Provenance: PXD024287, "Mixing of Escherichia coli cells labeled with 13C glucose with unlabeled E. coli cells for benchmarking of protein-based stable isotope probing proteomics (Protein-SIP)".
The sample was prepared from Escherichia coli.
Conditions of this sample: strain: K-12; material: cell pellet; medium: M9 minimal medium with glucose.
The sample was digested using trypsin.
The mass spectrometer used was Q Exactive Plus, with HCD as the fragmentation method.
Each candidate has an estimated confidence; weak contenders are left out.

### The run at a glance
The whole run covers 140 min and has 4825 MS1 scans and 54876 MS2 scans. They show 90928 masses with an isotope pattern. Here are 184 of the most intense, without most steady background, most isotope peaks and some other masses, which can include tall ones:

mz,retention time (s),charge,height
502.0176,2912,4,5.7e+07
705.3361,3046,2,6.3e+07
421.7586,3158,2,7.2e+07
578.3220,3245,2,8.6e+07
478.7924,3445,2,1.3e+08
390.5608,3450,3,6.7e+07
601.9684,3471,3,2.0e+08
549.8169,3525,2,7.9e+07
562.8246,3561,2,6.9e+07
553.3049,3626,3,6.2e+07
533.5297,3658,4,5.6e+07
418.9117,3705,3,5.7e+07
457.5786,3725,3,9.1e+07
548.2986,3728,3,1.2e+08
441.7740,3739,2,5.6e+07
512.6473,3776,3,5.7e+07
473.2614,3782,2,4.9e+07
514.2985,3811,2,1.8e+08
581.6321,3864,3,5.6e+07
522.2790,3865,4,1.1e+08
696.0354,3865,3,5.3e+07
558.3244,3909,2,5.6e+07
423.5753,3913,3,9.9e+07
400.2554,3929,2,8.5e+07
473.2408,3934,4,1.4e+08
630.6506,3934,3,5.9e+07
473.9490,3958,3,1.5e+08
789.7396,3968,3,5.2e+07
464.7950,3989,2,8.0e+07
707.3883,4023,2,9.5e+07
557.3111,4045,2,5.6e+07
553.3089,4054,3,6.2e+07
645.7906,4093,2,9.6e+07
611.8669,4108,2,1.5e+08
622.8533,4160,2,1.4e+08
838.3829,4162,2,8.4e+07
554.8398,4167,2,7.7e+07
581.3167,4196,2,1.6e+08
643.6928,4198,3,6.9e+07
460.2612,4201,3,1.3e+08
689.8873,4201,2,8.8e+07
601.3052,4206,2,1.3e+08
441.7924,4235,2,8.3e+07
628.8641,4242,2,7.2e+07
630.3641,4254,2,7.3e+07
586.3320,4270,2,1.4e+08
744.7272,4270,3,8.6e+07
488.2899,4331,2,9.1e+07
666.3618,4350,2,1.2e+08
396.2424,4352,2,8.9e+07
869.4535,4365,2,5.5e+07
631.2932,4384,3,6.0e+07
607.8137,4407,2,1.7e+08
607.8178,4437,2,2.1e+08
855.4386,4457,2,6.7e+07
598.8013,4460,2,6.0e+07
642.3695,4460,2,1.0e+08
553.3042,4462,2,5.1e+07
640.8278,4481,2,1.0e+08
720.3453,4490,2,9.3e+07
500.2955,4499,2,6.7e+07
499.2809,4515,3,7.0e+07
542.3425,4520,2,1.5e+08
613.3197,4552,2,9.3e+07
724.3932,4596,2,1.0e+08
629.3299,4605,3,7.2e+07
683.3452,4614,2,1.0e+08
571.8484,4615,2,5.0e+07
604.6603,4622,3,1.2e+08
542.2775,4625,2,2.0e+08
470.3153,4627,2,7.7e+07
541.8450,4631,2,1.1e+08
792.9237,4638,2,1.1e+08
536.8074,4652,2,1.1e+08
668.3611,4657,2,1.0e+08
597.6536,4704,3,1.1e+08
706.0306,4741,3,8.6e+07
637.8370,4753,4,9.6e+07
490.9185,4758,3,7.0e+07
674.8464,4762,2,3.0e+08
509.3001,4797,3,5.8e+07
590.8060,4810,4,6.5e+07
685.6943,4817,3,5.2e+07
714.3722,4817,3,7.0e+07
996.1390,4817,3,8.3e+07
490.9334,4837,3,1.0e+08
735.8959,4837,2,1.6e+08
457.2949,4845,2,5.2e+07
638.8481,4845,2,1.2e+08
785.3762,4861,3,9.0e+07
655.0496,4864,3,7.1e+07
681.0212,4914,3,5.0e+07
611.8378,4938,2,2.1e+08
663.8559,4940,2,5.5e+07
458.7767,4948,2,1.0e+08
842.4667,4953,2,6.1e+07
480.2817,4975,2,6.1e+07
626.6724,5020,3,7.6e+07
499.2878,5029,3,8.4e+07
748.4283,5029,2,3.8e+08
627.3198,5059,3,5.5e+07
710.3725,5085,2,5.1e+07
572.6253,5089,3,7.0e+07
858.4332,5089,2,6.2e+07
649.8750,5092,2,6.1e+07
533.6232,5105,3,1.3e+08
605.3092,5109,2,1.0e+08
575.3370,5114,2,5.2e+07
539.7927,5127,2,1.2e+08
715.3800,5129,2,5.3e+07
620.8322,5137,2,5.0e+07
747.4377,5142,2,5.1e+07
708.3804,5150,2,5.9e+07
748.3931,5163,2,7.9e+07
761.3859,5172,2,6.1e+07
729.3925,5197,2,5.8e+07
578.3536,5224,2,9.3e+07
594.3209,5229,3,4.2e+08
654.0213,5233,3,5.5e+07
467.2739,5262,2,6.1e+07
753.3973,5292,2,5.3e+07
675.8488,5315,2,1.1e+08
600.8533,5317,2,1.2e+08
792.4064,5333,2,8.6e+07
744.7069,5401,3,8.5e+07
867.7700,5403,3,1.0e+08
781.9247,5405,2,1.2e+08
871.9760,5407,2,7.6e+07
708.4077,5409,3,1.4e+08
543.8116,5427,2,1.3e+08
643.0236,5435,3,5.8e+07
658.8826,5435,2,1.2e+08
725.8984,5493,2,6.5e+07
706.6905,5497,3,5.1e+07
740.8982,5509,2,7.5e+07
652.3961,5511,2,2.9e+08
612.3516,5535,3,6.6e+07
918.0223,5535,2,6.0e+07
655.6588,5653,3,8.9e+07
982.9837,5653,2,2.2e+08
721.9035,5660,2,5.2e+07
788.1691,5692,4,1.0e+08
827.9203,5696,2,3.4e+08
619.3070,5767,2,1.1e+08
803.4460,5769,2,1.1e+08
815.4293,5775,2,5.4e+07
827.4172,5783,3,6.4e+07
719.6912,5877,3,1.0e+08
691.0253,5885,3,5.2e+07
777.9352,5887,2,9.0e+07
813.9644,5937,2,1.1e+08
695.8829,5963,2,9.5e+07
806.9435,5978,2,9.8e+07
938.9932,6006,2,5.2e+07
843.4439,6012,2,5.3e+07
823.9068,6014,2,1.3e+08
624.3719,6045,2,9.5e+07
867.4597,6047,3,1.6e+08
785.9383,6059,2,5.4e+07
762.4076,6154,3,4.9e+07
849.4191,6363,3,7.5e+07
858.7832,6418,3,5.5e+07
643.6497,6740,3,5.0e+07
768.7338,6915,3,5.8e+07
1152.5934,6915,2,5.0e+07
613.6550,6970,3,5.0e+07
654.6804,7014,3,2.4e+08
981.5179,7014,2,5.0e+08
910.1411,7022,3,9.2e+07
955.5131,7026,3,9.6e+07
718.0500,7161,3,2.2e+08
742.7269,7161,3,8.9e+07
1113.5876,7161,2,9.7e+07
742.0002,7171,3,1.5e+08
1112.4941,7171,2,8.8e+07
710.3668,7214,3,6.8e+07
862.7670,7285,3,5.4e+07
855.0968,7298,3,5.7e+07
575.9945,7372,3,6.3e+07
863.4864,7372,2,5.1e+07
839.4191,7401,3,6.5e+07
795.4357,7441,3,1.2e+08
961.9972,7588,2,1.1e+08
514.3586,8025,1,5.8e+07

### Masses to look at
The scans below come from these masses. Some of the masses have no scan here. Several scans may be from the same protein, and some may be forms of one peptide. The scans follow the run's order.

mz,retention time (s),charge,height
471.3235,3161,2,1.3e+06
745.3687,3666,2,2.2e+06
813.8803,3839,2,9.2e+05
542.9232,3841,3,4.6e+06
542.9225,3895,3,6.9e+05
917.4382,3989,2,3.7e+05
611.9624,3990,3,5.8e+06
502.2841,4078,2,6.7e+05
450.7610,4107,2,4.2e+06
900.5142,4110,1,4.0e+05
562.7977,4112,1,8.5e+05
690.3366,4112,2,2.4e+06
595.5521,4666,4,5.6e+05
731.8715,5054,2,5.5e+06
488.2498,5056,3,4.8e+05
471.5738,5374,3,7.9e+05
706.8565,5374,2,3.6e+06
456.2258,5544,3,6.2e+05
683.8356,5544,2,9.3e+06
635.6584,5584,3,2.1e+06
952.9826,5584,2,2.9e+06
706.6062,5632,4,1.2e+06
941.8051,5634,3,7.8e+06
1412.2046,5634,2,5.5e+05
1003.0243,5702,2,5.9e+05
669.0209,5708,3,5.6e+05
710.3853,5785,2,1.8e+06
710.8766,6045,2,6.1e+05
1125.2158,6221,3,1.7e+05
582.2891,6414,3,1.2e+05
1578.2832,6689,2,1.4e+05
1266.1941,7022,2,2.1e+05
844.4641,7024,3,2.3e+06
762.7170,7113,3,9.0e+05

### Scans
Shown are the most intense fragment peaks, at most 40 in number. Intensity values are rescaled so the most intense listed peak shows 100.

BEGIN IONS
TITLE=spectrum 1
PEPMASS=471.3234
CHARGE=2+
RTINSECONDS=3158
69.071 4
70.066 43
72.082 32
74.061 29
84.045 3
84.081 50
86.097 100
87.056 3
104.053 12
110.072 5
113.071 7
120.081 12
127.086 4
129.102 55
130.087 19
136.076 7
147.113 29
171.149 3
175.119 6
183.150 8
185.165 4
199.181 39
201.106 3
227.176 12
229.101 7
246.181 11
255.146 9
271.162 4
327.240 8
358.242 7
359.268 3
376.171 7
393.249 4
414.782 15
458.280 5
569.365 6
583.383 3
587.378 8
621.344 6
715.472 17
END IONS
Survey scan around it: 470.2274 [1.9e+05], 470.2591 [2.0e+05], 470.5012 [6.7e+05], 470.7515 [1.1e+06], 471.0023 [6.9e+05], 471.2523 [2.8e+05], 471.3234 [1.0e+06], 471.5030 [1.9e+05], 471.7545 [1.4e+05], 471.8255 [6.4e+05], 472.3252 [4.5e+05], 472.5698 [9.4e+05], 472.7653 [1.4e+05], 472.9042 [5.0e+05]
Proposed peptide: ILKDIIVK
Probability: 99%
Protein: Isoleucine--tRNA ligase (ileS, P00956)
Peak annotations: 72.082 is immonium V, 84.081 is immonium K-NH3, 86.097 is immonium L/I, 129.102 is y1-H2O, 130.087 is y1-NH3, 147.113 is y1, 199.181 is a2, 227.176 is b2, 246.181 is y2, 358.242 is y6^2+, 359.268 is y3, 414.782 is y7^2+, 569.365 is y5-H2O, 583.383 is b5, 587.378 is y5, 715.472 is y6
Likely also present: KVVMTGPSKDNTPMFVK, charge 4, m/z 470.50; its peaks: 327.240 is b3, 393.249 is y3, 458.280 is b4, 621.344 is y5

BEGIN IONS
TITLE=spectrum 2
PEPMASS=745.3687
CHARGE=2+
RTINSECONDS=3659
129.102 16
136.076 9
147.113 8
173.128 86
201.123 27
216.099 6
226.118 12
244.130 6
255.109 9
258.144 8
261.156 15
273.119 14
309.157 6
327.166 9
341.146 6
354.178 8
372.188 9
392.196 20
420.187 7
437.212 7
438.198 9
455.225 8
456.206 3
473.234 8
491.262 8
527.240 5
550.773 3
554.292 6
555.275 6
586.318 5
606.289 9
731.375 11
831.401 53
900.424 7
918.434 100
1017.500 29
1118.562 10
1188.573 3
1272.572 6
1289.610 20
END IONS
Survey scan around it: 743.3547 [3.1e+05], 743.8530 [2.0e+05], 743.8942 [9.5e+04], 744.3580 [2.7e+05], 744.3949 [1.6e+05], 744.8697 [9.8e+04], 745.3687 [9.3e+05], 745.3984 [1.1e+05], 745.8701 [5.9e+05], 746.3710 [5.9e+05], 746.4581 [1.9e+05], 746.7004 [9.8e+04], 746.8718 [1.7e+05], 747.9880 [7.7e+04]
Proposed peptide: SIGNTVSPQDVMNK
Probability: 99%
Protein: Isoleucine--tRNA ligase (ileS, P00956)
Peak annotations: 129.102 is y1-H2O, 147.113 is y1, 173.128 is a2, 201.123 is b2, 216.099 is internal NT, 226.118 is internal PQ, 244.130 is y2-NH3, 255.109 is internal GNT-H2O, 258.144 is b3, 261.156 is y2, 273.119 is internal GNT, 341.146 is internal PQD, 354.178 is b4-H2O, 372.188 is b4, 392.196 is y3, 455.225 is b5-H2O, 456.206 is b5-NH3, 473.234 is b5, 491.262 is y4, 550.773 is y10-H2O^2+, 554.292 is b6-H2O, 555.275 is b6-NH3, 606.289 is y5, 831.401 is y7, 900.424 is y8-H2O, 918.434 is y8, 1017.500 is y9, 1289.610 is y12

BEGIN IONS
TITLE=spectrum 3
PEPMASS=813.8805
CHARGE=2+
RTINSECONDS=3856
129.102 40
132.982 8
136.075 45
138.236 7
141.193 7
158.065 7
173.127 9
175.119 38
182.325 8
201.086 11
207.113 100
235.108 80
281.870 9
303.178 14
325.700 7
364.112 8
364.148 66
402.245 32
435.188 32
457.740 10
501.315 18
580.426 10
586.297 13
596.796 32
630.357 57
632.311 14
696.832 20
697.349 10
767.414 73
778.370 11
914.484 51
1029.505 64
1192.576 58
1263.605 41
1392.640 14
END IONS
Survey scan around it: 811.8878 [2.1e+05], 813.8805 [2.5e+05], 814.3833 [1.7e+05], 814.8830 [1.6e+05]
Proposed peptide: AYEAYDFHEVVQR
Probability: 99%
Protein: Isoleucine--tRNA ligase (ileS, P00956)
Peak annotations: 136.075 is immonium Y, 175.119 is y1, 201.086 is internal EA, 207.113 is a2, 235.108 is b2, 303.178 is y2, 364.148 is b3, 402.245 is y3, 435.188 is b4, 457.740 is y7^2+, 501.315 is y4, 596.796 is y9^2+, 630.357 is y5, 632.311 is y10^2+, 696.832 is y11^2+, 767.414 is y6, 778.370 is y12^2+, 914.484 is y7, 1029.505 is y8, 1192.576 is y9, 1263.605 is y10, 1392.640 is y11

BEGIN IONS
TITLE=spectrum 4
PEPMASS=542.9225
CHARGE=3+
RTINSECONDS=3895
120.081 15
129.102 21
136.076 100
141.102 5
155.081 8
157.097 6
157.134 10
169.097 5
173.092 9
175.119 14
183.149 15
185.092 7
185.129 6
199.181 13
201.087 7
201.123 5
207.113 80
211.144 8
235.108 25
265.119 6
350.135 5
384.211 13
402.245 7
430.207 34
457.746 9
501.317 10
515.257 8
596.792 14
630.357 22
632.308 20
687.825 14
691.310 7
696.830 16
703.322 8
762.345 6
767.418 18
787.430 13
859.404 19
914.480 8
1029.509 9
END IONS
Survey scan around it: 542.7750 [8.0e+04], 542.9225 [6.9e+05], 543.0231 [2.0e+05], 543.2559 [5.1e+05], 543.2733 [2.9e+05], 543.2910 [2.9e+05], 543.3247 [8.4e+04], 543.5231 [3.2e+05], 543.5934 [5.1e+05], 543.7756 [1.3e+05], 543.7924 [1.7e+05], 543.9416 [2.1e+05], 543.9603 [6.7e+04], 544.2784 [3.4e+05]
The same neutral mass as scan 3, at another charge. Recurring here: that scan's y5, y6, y7, y7^2+, y8, y9^2+, y10^2+ and y11^2+.
Proposed peptide: AYEAYDFHEVVQR
Probability: 99%
Protein: Isoleucine--tRNA ligase (ileS, P00956)
Peak annotations: 120.081 is immonium F, 136.076 is immonium Y, 173.092 is internal EA-CO, 175.119 is y1, 201.087 is internal EA, 207.113 is a2, 235.108 is b2, 350.135 is internal AYD, 384.211 is y6^2+, 402.245 is y3, 457.746 is y7^2+, 501.317 is y4, 515.257 is y8^2+, 596.792 is y9^2+, 630.357 is y5, 632.308 is y10^2+, 687.825 is y11-H2O^2+, 696.830 is y11^2+, 767.418 is y6, 914.480 is y7, 1029.509 is y8

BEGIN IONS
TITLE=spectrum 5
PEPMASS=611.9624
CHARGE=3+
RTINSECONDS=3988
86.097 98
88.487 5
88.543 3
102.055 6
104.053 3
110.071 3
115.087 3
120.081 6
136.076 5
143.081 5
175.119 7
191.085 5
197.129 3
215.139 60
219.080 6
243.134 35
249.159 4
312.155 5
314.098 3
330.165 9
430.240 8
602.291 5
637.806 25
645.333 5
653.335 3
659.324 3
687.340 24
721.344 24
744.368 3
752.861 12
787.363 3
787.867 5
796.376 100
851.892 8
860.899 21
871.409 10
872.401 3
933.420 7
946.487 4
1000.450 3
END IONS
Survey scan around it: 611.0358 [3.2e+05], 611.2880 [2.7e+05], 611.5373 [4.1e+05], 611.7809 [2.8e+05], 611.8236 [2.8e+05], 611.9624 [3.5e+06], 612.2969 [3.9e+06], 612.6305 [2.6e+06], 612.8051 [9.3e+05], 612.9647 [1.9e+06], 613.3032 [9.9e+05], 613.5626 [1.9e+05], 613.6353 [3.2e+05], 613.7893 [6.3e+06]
Proposed peptide: IESMVANRPDWC[Carbamidomethyl]ISR
Probability: 99%
Protein: Isoleucine--tRNA ligase (ileS, P00956)
Peak annotations: 86.097 is immonium L/I, 102.055 is immonium E, 104.053 is immonium M, 175.119 is y1, 191.085 is internal SM-CO, 215.139 is a2, 219.080 is internal SM, 243.134 is b2, 312.155 is b3-H2O, 330.165 is b3, 602.291 is y9^2+, 637.806 is y10^2+, 687.340 is y11^2+, 721.344 is y5, 752.861 is y12^2+, 787.363 is y13-H2O^2+, 787.867 is y13-NH3^2+, 796.376 is y13^2+, 851.892 is y14-H2O^2+, 860.899 is y14^2+, 933.420 is y7

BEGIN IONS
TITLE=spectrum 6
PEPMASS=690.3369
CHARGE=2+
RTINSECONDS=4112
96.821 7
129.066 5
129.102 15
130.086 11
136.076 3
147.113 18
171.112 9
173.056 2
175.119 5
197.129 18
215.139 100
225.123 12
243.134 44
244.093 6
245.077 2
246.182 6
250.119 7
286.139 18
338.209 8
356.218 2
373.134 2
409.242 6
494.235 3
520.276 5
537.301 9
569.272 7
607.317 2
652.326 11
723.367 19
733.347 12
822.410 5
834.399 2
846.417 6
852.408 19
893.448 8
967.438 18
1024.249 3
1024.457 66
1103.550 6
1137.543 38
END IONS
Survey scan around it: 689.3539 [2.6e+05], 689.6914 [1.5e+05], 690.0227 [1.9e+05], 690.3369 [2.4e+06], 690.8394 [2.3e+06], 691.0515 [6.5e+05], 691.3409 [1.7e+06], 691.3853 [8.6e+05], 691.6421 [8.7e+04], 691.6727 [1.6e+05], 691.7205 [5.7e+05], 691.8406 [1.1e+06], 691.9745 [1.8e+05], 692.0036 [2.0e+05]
Proposed peptide: EILGDEADQYVK
Probability: 99%
Protein: Isoleucine--tRNA ligase (ileS, P00956)
Peak annotations: 129.102 is y1-H2O, 130.086 is y1-NH3, 136.076 is immonium Y, 147.113 is y1, 171.112 is internal LG, 173.056 is internal GD, 215.139 is a2, 225.123 is b2-H2O, 243.134 is b2, 244.093 is internal DQ, 245.077 is internal DE, 246.182 is y2, 286.139 is internal LGD, 338.209 is b3-H2O, 356.218 is b3, 373.134 is internal GDEA, 409.242 is y3, 520.276 is y4-NH3, 537.301 is y4, 569.272 is y10^2+, 652.326 is y5, 723.367 is y6, 834.399 is y7-H2O, 852.408 is y7, 967.438 is y8, 1024.457 is y9, 1137.543 is y10

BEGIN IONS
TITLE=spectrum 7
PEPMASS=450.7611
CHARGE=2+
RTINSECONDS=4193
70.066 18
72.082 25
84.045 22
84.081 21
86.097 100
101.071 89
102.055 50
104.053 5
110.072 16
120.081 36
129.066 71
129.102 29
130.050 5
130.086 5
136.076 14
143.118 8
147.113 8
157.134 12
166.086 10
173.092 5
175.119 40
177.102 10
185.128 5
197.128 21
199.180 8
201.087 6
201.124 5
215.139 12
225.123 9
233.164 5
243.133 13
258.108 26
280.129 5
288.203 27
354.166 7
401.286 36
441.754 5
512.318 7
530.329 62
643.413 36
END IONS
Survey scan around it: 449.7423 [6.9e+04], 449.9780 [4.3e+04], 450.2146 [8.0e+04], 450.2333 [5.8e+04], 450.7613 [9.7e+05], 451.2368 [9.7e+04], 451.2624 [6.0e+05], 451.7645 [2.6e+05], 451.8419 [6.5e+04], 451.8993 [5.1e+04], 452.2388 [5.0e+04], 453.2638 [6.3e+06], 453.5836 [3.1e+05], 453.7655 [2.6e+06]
Proposed peptide: GAELELLR
Probability: 99%
Protein: Isoleucine--tRNA ligase (ileS, P00956)
Peak annotations: 84.045 is immonium E-H2O, 86.097 is immonium L/I, 101.071 is a2, 102.055 is immonium E, 129.066 is b2, 173.092 is internal AE-CO, 175.119 is y1, 201.087 is internal AE, 215.139 is internal EL-CO, 225.123 is internal EL-H2O, 243.133 is internal EL, 258.108 is b3, 288.203 is y2, 401.286 is y3, 441.754 is p-H2O^2+, 512.318 is y4-H2O, 530.329 is y4, 643.413 is y5

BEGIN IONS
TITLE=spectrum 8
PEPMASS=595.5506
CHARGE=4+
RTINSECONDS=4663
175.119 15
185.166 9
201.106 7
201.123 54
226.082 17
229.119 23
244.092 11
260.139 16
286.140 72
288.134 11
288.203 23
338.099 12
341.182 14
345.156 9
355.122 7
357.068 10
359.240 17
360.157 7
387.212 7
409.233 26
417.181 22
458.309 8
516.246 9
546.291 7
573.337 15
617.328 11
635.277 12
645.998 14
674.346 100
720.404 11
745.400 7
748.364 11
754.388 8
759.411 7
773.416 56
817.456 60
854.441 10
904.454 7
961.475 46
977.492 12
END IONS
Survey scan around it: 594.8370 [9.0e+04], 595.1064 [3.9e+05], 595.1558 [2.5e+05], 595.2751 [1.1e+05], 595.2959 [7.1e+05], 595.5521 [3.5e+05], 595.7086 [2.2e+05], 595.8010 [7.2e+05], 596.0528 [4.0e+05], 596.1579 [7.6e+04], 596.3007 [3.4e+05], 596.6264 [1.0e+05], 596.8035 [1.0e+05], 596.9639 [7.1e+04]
Proposed peptide: TWGVPMSLFVHKDTEELHPR
Probability: 90%
Protein: Isoleucine--tRNA ligase (ileS, P00956)
Peak annotations: 175.119 is y1, 260.139 is a2, 288.134 is b2, 345.156 is b3, 409.233 is y3, 645.998 is y16^3+, 754.388 is y12^2+, 854.441 is y14^2+

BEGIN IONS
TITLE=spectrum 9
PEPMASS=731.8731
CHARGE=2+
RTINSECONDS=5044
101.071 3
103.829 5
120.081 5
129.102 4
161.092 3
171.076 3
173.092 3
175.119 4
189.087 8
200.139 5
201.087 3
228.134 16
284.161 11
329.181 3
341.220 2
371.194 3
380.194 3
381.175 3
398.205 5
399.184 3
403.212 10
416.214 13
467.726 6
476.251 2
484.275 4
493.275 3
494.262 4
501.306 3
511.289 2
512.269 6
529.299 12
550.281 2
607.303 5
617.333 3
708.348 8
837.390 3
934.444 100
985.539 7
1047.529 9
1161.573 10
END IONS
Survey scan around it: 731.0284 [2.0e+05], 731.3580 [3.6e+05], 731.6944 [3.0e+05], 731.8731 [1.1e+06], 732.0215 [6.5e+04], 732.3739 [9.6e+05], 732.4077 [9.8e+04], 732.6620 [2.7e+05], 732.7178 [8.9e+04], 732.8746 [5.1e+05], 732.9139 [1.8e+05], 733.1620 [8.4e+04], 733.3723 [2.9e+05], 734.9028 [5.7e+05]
Proposed peptide: STLNLPETGFPMR
Probability: 99%
Protein: Isoleucine--tRNA ligase (ileS, P00956)
Peak annotations: 120.081 is immonium F, 161.092 is a2, 171.076 is b2-H2O, 175.119 is y1, 189.087 is b2, 200.139 is internal LN-CO, 228.134 is internal LN, 284.161 is b3-H2O, 329.181 is internal TLN, 341.220 is internal LNL, 398.205 is b4-H2O, 399.184 is b4-NH3, 403.212 is y3, 416.214 is b4, 467.726 is y8^2+, 501.306 is a5, 511.289 is b5-H2O, 512.269 is b5-NH3, 529.299 is b5, 550.281 is y4, 607.303 is y5, 708.348 is y6, 837.390 is y7, 934.444 is y8, 1047.529 is y9, 1161.573 is y10

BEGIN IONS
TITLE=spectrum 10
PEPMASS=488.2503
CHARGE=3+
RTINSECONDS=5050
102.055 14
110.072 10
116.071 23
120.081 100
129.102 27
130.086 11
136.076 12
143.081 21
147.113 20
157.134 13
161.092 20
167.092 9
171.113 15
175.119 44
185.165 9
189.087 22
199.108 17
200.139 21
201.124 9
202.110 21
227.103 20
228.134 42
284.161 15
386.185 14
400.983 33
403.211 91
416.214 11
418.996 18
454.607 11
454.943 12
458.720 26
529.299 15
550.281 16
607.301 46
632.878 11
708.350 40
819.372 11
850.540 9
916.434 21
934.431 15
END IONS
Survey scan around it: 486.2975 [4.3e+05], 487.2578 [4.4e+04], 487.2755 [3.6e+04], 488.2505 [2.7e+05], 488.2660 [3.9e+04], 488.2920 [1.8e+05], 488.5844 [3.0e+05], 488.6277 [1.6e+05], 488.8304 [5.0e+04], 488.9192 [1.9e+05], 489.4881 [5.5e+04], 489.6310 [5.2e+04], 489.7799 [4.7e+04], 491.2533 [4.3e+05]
The same neutral mass as scan 9, in a different charge state and at about the same time. The peaks in common include scan 9's b2, b4, b5, y1, y3, y4, y5 and y6.
Proposed peptide: STLNLPETGFPMR
Probability: 99%
Protein: Isoleucine--tRNA ligase (ileS, P00956)
Peak annotations: 102.055 is immonium E, 120.081 is immonium F, 161.092 is a2, 175.119 is y1, 189.087 is b2, 199.108 is internal PE-CO, 200.139 is internal LN-CO, 202.110 is y3^2+, 227.103 is internal PE, 228.134 is internal LN, 284.161 is b3-H2O, 386.185 is y3-NH3, 403.211 is y3, 416.214 is b4, 458.720 is y8-H2O^2+, 529.299 is b5, 550.281 is y4, 607.301 is y5, 708.350 is y6, 916.434 is y8-H2O

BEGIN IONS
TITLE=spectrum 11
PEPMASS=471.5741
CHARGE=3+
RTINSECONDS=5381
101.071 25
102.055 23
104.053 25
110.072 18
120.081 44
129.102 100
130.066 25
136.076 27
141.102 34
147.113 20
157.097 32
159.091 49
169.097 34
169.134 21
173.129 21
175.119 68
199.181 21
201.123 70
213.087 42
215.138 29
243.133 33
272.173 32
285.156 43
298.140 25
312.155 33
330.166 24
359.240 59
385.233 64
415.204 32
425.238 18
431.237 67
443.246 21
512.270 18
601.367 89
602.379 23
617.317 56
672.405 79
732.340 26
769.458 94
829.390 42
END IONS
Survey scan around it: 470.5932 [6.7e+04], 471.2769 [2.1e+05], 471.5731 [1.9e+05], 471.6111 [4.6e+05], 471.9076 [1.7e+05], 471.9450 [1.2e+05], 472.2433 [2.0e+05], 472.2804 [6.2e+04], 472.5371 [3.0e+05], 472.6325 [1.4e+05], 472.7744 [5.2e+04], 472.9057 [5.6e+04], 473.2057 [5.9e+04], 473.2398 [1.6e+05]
Proposed peptide: GVQWIPDWGQAR
Probability: 99%
Protein: Isoleucine--tRNA ligase (ileS, P00956)
Peak annotations: 101.071 is immonium Q, 129.102 is a2, 157.097 is b2, 159.091 is immonium W, 175.119 is y1, 285.156 is b3, 415.204 is y7^2+, 431.237 is y4, 617.317 is y5, 732.340 is y6, 829.390 is y7

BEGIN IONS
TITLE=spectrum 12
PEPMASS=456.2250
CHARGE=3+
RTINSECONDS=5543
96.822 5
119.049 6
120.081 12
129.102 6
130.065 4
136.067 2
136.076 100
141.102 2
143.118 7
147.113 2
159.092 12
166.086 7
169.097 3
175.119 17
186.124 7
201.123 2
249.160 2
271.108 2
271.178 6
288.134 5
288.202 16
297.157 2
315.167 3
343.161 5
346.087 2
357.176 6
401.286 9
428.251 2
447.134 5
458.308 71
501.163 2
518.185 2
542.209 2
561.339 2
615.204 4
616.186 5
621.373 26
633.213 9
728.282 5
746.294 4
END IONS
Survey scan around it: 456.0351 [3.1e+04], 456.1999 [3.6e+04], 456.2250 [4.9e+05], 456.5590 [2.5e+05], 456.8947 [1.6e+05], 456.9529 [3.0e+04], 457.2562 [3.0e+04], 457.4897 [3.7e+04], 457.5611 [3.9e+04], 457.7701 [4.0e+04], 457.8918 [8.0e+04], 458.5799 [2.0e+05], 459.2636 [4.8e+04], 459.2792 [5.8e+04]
Proposed peptide: WTDDDLYGIIR
Probability: 99%
Protein: Isoleucine--tRNA ligase (ileS, P00956)
Peak annotations: 136.076 is immonium Y, 159.092 is immonium W, 175.119 is y1, 271.178 is y2-NH3, 288.134 is b2, 288.202 is y2, 346.087 is internal DDD, 401.286 is y3, 447.134 is internal TDDD, 458.308 is y4, 518.185 is b4, 615.204 is b5-H2O, 621.373 is y5, 633.213 is b5, 728.282 is b6-H2O, 746.294 is b6

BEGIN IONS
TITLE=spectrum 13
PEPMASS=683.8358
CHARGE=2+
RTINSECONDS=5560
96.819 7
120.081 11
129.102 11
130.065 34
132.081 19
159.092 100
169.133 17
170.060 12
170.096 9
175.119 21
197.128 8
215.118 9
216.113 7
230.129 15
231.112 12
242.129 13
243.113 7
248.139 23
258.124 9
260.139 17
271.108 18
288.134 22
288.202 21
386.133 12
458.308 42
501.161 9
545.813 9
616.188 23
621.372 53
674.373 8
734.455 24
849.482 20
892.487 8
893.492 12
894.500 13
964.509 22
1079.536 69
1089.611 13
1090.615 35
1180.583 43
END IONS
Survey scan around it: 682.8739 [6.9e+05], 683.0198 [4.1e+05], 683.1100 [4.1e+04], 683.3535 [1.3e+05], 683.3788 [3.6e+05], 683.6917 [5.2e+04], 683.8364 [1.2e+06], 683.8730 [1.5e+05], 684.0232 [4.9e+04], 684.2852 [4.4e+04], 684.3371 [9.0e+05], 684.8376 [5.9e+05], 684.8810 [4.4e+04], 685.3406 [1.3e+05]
Same neutral mass as scan 12, at another charge and at about the same time. The peaks in common include scan 12's b2, y1, y2, y4 and y5.
Proposed peptide: WTDDDLYGIIR
Probability: 99%
Protein: Isoleucine--tRNA ligase (ileS, P00956)
Peak annotations: 159.092 is immonium W, 175.119 is y1, 260.139 is a2, 288.134 is b2, 288.202 is y2, 458.308 is y4, 621.372 is y5, 734.455 is y6, 849.482 is y7, 964.509 is y8, 1079.536 is y9, 1180.583 is y10

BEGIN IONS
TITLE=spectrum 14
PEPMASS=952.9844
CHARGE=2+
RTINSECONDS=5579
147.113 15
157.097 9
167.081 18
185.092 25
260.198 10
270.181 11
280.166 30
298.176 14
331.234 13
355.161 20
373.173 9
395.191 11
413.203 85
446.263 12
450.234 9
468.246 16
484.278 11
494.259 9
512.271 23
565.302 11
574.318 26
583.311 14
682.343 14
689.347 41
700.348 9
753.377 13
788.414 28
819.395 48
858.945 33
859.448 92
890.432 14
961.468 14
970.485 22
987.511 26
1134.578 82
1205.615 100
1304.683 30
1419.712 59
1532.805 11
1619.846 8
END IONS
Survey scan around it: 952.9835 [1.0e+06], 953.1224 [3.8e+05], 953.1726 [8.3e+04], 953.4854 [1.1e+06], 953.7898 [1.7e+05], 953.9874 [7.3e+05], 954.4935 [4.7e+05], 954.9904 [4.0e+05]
Proposed peptide: TSPSIDVAFQAVDQDALK
Probability: 99%
Protein: Isoleucine--tRNA ligase (ileS, P00956)
Peak annotations: 147.113 is y1, 157.097 is internal SP-CO, 167.081 is internal SP-H2O, 185.092 is internal SP, 260.198 is y2, 280.166 is internal PSI-H2O, 298.176 is internal PSI, 331.234 is y3, 355.161 is b4-H2O, 373.173 is b4, 413.203 is internal PSID, 446.263 is y4, 468.246 is b5-H2O, 494.259 is y9^2+, 512.271 is internal PSIDV, 574.318 is y5, 583.311 is internal PSIDVA, 682.343 is b7-H2O, 689.347 is y6, 700.348 is b7, 753.377 is b8-H2O, 788.414 is y7, 858.945 is y16^2+, 859.448 is y8, 970.485 is y9-NH3, 987.511 is y9, 1134.578 is y10, 1205.615 is y11, 1304.683 is y12, 1419.712 is y13, 1532.805 is y14

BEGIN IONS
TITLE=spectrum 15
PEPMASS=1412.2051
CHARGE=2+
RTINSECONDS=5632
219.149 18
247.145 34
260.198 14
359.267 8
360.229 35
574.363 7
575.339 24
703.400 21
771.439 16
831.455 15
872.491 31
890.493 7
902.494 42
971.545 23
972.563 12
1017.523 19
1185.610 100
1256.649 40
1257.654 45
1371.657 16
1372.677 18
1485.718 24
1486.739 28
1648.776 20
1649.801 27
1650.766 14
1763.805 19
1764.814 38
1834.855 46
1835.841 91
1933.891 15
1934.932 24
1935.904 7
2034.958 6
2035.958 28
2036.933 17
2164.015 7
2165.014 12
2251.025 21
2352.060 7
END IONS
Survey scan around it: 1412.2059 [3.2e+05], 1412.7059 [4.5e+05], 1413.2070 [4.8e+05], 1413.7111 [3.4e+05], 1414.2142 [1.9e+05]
Proposed peptide: FVLLTSGATVADYNDAPADAQQSEVLK
Probability: 99%
Protein: Isoleucine--tRNA ligase (ileS, P00956)
Peak annotations: 219.149 is a2, 247.145 is b2, 260.198 is y2, 359.267 is y3, 360.229 is b3, 574.363 is b5, 575.339 is y5, 703.400 is y6, 771.439 is b8-H2O, 831.455 is y7, 872.491 is b9-H2O, 890.493 is b9, 902.494 is y8, 971.545 is b10-H2O, 1017.523 is y9, 1185.610 is y11, 1256.649 is y12, 1257.654 is y12 13C, 1371.657 is y13, 1485.718 is y14, 1648.776 is y15, 1763.805 is y16, 1764.814 is y16 13C, 1834.855 is y17, 1933.891 is y18, 2034.958 is y19

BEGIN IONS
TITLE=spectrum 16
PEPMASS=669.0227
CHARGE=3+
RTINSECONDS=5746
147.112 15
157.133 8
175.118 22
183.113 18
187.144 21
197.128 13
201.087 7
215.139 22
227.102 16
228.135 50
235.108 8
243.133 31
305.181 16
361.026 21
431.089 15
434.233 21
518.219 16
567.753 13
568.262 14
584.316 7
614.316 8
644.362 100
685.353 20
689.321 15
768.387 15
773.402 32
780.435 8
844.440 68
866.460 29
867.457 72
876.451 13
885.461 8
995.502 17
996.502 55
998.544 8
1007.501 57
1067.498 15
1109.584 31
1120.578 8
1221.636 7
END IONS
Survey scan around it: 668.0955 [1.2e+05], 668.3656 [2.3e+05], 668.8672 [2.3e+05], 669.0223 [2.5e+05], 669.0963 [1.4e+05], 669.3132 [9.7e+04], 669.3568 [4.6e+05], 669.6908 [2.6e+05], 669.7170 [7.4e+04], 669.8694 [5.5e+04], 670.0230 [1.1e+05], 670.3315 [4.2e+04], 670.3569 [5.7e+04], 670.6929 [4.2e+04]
Proposed peptide: VGGSLEAAVTLYAEPELSAK
Probability: 99%
Protein: Isoleucine--tRNA ligase (ileS, P00956)
Peak annotations: 147.112 is y1, 187.144 is internal TL-CO, 197.128 is internal TL-H2O, 201.087 is internal EA, 215.139 is internal TL, 227.102 is internal EP, 235.108 is internal YA, 243.133 is internal LE, 305.181 is y3, 614.316 is b7, 644.362 is y6, 685.353 is b8, 773.402 is y7, 844.440 is y8, 867.457 is b10-H2O, 885.461 is b10, 998.544 is b11, 1007.501 is y9, 1120.578 is y10, 1221.636 is y11

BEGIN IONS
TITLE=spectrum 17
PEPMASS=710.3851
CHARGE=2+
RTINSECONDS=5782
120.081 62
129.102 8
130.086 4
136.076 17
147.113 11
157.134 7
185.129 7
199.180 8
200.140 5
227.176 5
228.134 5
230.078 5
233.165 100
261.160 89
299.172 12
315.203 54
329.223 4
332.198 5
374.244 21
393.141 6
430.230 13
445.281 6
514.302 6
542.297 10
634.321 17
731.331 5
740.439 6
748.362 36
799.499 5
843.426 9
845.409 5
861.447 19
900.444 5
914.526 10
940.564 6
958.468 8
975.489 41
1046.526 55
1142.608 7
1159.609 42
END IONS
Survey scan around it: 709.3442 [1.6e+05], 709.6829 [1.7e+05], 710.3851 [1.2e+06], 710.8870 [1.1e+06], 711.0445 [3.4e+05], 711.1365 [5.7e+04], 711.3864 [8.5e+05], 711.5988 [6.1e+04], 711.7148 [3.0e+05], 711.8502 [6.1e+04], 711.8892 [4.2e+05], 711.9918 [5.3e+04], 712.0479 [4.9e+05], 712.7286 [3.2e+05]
Proposed peptide: FLLANLNGFDPAK
Probability: 99%
Protein: Isoleucine--tRNA ligase (ileS, P00956)
Peak annotations: 120.081 is immonium F, 129.102 is y1-H2O, 130.086 is y1-NH3, 147.113 is y1, 157.134 is internal LA-CO, 185.129 is internal LA, 199.180 is internal LL-CO, 200.140 is y2-H2O, 227.176 is internal LL, 228.134 is internal NL, 233.165 is a2, 261.160 is b2, 299.172 is internal LAN, 315.203 is y3, 374.244 is b3, 430.230 is y4, 445.281 is b4, 542.297 is b5-NH3, 634.321 is y6, 731.331 is y7-NH3, 748.362 is y7, 861.447 is y8, 958.468 is y9-NH3, 975.489 is y9, 1046.526 is y10, 1159.609 is y11

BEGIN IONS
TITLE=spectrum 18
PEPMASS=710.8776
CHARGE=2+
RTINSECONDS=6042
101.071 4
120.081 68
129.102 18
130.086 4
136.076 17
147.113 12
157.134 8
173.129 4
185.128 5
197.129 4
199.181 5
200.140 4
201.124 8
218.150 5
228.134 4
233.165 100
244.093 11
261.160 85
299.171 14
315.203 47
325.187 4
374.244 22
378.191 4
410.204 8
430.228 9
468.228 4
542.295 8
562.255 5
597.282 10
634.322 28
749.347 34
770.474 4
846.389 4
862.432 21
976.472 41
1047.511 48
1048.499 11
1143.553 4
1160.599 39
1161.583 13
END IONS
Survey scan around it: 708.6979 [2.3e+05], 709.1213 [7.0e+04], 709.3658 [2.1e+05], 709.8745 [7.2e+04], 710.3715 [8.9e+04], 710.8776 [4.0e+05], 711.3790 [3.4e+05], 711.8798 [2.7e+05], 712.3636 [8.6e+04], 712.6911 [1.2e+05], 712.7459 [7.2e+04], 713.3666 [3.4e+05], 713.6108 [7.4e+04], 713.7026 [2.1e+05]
Compared with scan 17, the neutral mass is about 0.99 Da heavier. Shared peaks include scan 17's b2, b3, y1, y3, y4 and y6. Moved by the same mass: scan 17's y7 to 749.347, y8 to 862.432, y9 to 976.472, y10 to 1047.511, y11 to 1160.599.
Proposed peptide: FLLANLN[Deamidated]GFDPAK
Probability: 99%
Protein: Isoleucine--tRNA ligase (ileS, P00956)
Peak annotations: 120.081 is immonium F, 129.102 is y1-H2O, 130.086 is y1-NH3, 147.113 is y1, 157.134 is internal LA-CO, 185.128 is internal LA, 200.140 is y2-H2O, 201.124 is y2-NH3, 218.150 is y2, 228.134 is internal NL, 233.165 is a2, 261.160 is b2, 299.171 is internal LAN, 315.203 is y3, 374.244 is b3, 430.228 is y4, 542.295 is b5-NH3, 634.322 is y6, 749.347 is y7, 862.432 is y8, 976.472 is y9, 1047.511 is y10, 1160.599 is y11

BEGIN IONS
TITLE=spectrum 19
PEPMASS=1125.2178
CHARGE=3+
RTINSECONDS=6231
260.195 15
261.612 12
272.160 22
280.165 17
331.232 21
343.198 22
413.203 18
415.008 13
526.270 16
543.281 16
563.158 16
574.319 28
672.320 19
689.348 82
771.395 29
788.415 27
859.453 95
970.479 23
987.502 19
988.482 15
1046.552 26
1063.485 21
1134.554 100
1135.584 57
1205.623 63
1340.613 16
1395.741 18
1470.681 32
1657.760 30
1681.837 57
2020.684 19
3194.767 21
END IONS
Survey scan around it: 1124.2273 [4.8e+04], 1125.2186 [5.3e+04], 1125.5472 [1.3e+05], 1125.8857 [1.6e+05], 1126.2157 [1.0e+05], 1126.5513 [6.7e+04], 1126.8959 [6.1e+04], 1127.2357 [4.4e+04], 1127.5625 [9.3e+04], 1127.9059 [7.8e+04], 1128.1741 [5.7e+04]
Against scan 14, the neutral mass is about 1468.68 Da heavier. The peaks in common include scan 14's y2, y3, y5, y6, y7, y8, y9 and y11.
Proposed peptide: SALAEAEVEYYDKTSPSIDVAFQAVDQDALK
Probability: 99%
Protein: Isoleucine--tRNA ligase (ileS, P00956)
Peak annotations: 260.195 is y2, 272.160 is b3, 331.232 is y3, 343.198 is b4, 413.203 is internal PSID, 543.281 is b6, 574.319 is y5, 672.320 is b7, 689.348 is y6, 771.395 is b8, 788.415 is y7, 859.453 is y8, 970.479 is y9-NH3, 987.502 is y9, 1063.485 is b10, 1205.623 is y11, 1657.760 is b15

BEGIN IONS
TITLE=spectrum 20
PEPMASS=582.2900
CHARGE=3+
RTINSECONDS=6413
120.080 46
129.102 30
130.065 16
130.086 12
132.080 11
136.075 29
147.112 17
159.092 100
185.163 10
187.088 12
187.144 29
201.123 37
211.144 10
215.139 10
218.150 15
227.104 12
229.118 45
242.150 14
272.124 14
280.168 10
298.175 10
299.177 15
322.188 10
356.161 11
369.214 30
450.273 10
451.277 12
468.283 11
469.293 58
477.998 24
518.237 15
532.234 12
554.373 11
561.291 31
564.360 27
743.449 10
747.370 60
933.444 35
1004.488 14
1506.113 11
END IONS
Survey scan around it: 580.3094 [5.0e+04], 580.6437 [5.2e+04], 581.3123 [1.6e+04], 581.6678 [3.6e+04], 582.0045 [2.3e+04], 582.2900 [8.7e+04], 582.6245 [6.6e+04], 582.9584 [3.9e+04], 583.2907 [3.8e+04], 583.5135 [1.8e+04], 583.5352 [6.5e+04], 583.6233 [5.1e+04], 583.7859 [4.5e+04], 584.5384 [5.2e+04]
Proposed peptide: VEVDGIQAWWDLDAK
Probability: 99%
Protein: Isoleucine--tRNA ligase (ileS, P00956)
Peak annotations: 129.102 is y1-H2O, 130.086 is y1-NH3, 147.112 is y1, 159.092 is immonium W, 201.123 is a2, 218.150 is y2, 229.118 is b2, 242.150 is internal IQ, 272.124 is internal VDG, 561.291 is y5, 747.370 is y6, 933.444 is y7, 1004.488 is y8

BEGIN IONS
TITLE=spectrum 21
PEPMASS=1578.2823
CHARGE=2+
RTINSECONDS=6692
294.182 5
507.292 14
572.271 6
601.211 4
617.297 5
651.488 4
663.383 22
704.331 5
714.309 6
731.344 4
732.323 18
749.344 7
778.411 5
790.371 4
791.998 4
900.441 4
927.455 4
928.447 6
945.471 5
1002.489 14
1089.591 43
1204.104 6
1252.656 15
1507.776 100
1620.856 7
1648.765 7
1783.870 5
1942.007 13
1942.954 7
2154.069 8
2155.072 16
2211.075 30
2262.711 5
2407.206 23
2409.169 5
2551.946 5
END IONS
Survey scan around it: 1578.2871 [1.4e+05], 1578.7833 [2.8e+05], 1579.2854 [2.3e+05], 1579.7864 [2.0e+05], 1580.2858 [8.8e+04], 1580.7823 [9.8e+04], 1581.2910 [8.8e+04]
Proposed peptide: YGLETANPVGPDGTYLPGTYPTLDGVNVFK
Probability: 90%
Protein: Isoleucine--tRNA ligase (ileS, P00956)
Peak annotations: 294.182 is y2, 507.292 is y4, 617.297 is b6-H2O, 663.383 is y6, 731.344 is b7-H2O, 732.323 is b7-NH3, 749.344 is b7, 778.411 is y7, 927.455 is b9-H2O, 928.447 is b9-NH3, 945.471 is b9, 1002.489 is b10, 1089.591 is y10, 1204.104 is y23^2+, 1252.656 is y11, 1507.776 is y14, 1620.856 is y15, 1648.765 is b16, 1942.007 is y18, 2154.069 is y20, 2155.072 is y20 13C, 2211.075 is y21, 2407.206 is y23

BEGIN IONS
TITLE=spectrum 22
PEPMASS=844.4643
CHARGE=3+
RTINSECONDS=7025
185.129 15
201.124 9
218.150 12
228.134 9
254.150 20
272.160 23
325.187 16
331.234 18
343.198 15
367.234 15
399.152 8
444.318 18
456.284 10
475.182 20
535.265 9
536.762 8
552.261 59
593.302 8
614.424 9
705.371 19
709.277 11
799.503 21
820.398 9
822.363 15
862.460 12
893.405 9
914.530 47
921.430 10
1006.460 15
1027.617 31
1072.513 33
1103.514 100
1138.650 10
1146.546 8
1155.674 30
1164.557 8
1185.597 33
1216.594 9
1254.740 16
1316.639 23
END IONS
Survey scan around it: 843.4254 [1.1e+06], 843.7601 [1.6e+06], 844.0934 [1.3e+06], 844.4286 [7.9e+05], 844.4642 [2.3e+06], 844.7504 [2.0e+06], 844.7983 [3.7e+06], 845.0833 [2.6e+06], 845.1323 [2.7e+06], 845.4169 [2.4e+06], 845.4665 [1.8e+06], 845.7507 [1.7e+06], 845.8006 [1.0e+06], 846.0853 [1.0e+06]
Proposed peptide: AISIAPDFDYALVQIDGQAVILAK
Probability: 98%
Protein: Isoleucine--tRNA ligase (ileS, P00956)
Peak annotations: 185.129 is b2, 201.124 is y2-NH3, 218.150 is y2, 228.134 is internal VQ, 254.150 is b3-H2O, 272.160 is b3, 331.234 is y3, 367.234 is b4-H2O, 444.318 is y4, 456.284 is b5, 475.182 is internal PDFD, 614.424 is y6, 799.503 is y8, 914.530 is y9, 1027.617 is y10, 1138.650 is y11-NH3, 1146.546 is b11-H2O, 1155.674 is y11, 1164.557 is b11, 1254.740 is y12

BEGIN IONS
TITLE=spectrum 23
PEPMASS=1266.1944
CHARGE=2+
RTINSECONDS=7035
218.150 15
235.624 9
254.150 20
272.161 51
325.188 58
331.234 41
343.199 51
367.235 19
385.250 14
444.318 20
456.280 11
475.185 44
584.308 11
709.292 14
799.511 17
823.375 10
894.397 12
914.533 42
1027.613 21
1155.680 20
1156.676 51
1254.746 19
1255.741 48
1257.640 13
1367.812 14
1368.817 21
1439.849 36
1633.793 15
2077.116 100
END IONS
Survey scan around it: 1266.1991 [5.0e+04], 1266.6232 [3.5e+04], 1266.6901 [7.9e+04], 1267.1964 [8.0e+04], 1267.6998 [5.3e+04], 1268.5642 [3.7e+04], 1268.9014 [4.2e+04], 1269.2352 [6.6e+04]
Same neutral mass as scan 22, in a different charge state and at about the same time. Shared peaks include that scan's y2, y3, y4, y8, y9, y10, y11 and y12.
Proposed peptide: AISIAPDFDYALVQIDGQAVILAK
Probability: 99%
Protein: Isoleucine--tRNA ligase (ileS, P00956)
Peak annotations: 218.150 is y2, 254.150 is b3-H2O, 272.161 is b3, 331.234 is y3, 367.235 is b4-H2O, 385.250 is b4, 444.318 is y4, 456.280 is b5, 475.185 is internal PDFD, 799.511 is y8, 914.533 is y9, 1027.613 is y10, 1155.680 is y11, 1254.746 is y12, 1367.812 is y13, 1368.817 is y13 13C

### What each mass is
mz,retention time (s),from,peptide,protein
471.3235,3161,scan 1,ILKDIIVK,ileS
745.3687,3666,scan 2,SIGNTVSPQDVMNK,ileS
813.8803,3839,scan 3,AYEAYDFHEVVQR,ileS
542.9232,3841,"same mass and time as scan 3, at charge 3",AYEAYDFHEVVQR,ileS
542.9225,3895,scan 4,AYEAYDFHEVVQR,ileS
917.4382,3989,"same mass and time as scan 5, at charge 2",IESMVANRPDWC[Carbamidomethyl]ISR,ileS
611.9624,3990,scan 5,IESMVANRPDWC[Carbamidomethyl]ISR,ileS
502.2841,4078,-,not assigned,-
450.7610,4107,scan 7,GAELELLR,ileS
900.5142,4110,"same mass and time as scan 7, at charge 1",GAELELLR,ileS
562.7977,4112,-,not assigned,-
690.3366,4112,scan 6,EILGDEADQYVK,ileS
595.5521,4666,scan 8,TWGVPMSLFVHKDTEELHPR,ileS
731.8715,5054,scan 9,STLNLPETGFPMR,ileS
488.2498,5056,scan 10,STLNLPETGFPMR,ileS
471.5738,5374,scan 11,GVQWIPDWGQAR,ileS
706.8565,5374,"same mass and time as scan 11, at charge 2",GVQWIPDWGQAR,ileS
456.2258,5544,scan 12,WTDDDLYGIIR,ileS
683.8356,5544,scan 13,WTDDDLYGIIR,ileS
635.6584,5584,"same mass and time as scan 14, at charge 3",TSPSIDVAFQAVDQDALK,ileS
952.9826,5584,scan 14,TSPSIDVAFQAVDQDALK,ileS
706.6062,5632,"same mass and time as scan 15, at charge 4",FVLLTSGATVADYNDAPADAQQSEVLK,ileS
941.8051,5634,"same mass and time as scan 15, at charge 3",FVLLTSGATVADYNDAPADAQQSEVLK,ileS
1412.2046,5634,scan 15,FVLLTSGATVADYNDAPADAQQSEVLK,ileS
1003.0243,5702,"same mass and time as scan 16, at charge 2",VGGSLEAAVTLYAEPELSAK,ileS
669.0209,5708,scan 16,VGGSLEAAVTLYAEPELSAK,ileS
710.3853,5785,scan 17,FLLANLNGFDPAK,ileS
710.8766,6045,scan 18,FLLANLN[Deamidated]GFDPAK,ileS
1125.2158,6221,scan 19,SALAEAEVEYYDKTSPSIDVAFQAVDQDALK,ileS
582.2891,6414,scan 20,VEVDGIQAWWDLDAK,ileS
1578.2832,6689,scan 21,YGLETANPVGPDGTYLPGTYPTLDGVNVFK,ileS
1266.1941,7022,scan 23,AISIAPDFDYALVQIDGQAVILAK,ileS
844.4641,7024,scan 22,AISIAPDFDYALVQIDGQAVILAK,ileS
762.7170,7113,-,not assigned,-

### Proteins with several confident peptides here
- Scans 1, 2, 3, 4, 5, 6, 7, 8, 9, 10, 11, 12, 13, 14, 15, 16, 17, 18, 19, 20, 21, 22 and 23: 18 peptides of Isoleucine--tRNA ligase (ileS, P00956). These scans cover residues 6-18, 32-42, 73-80, 193-223, 252-275, 298-305, 349-378, 440-466, 469-488, 500-526, 606-619, 661-673, 702-714, 832-851 and 861-887 of its 938 residues.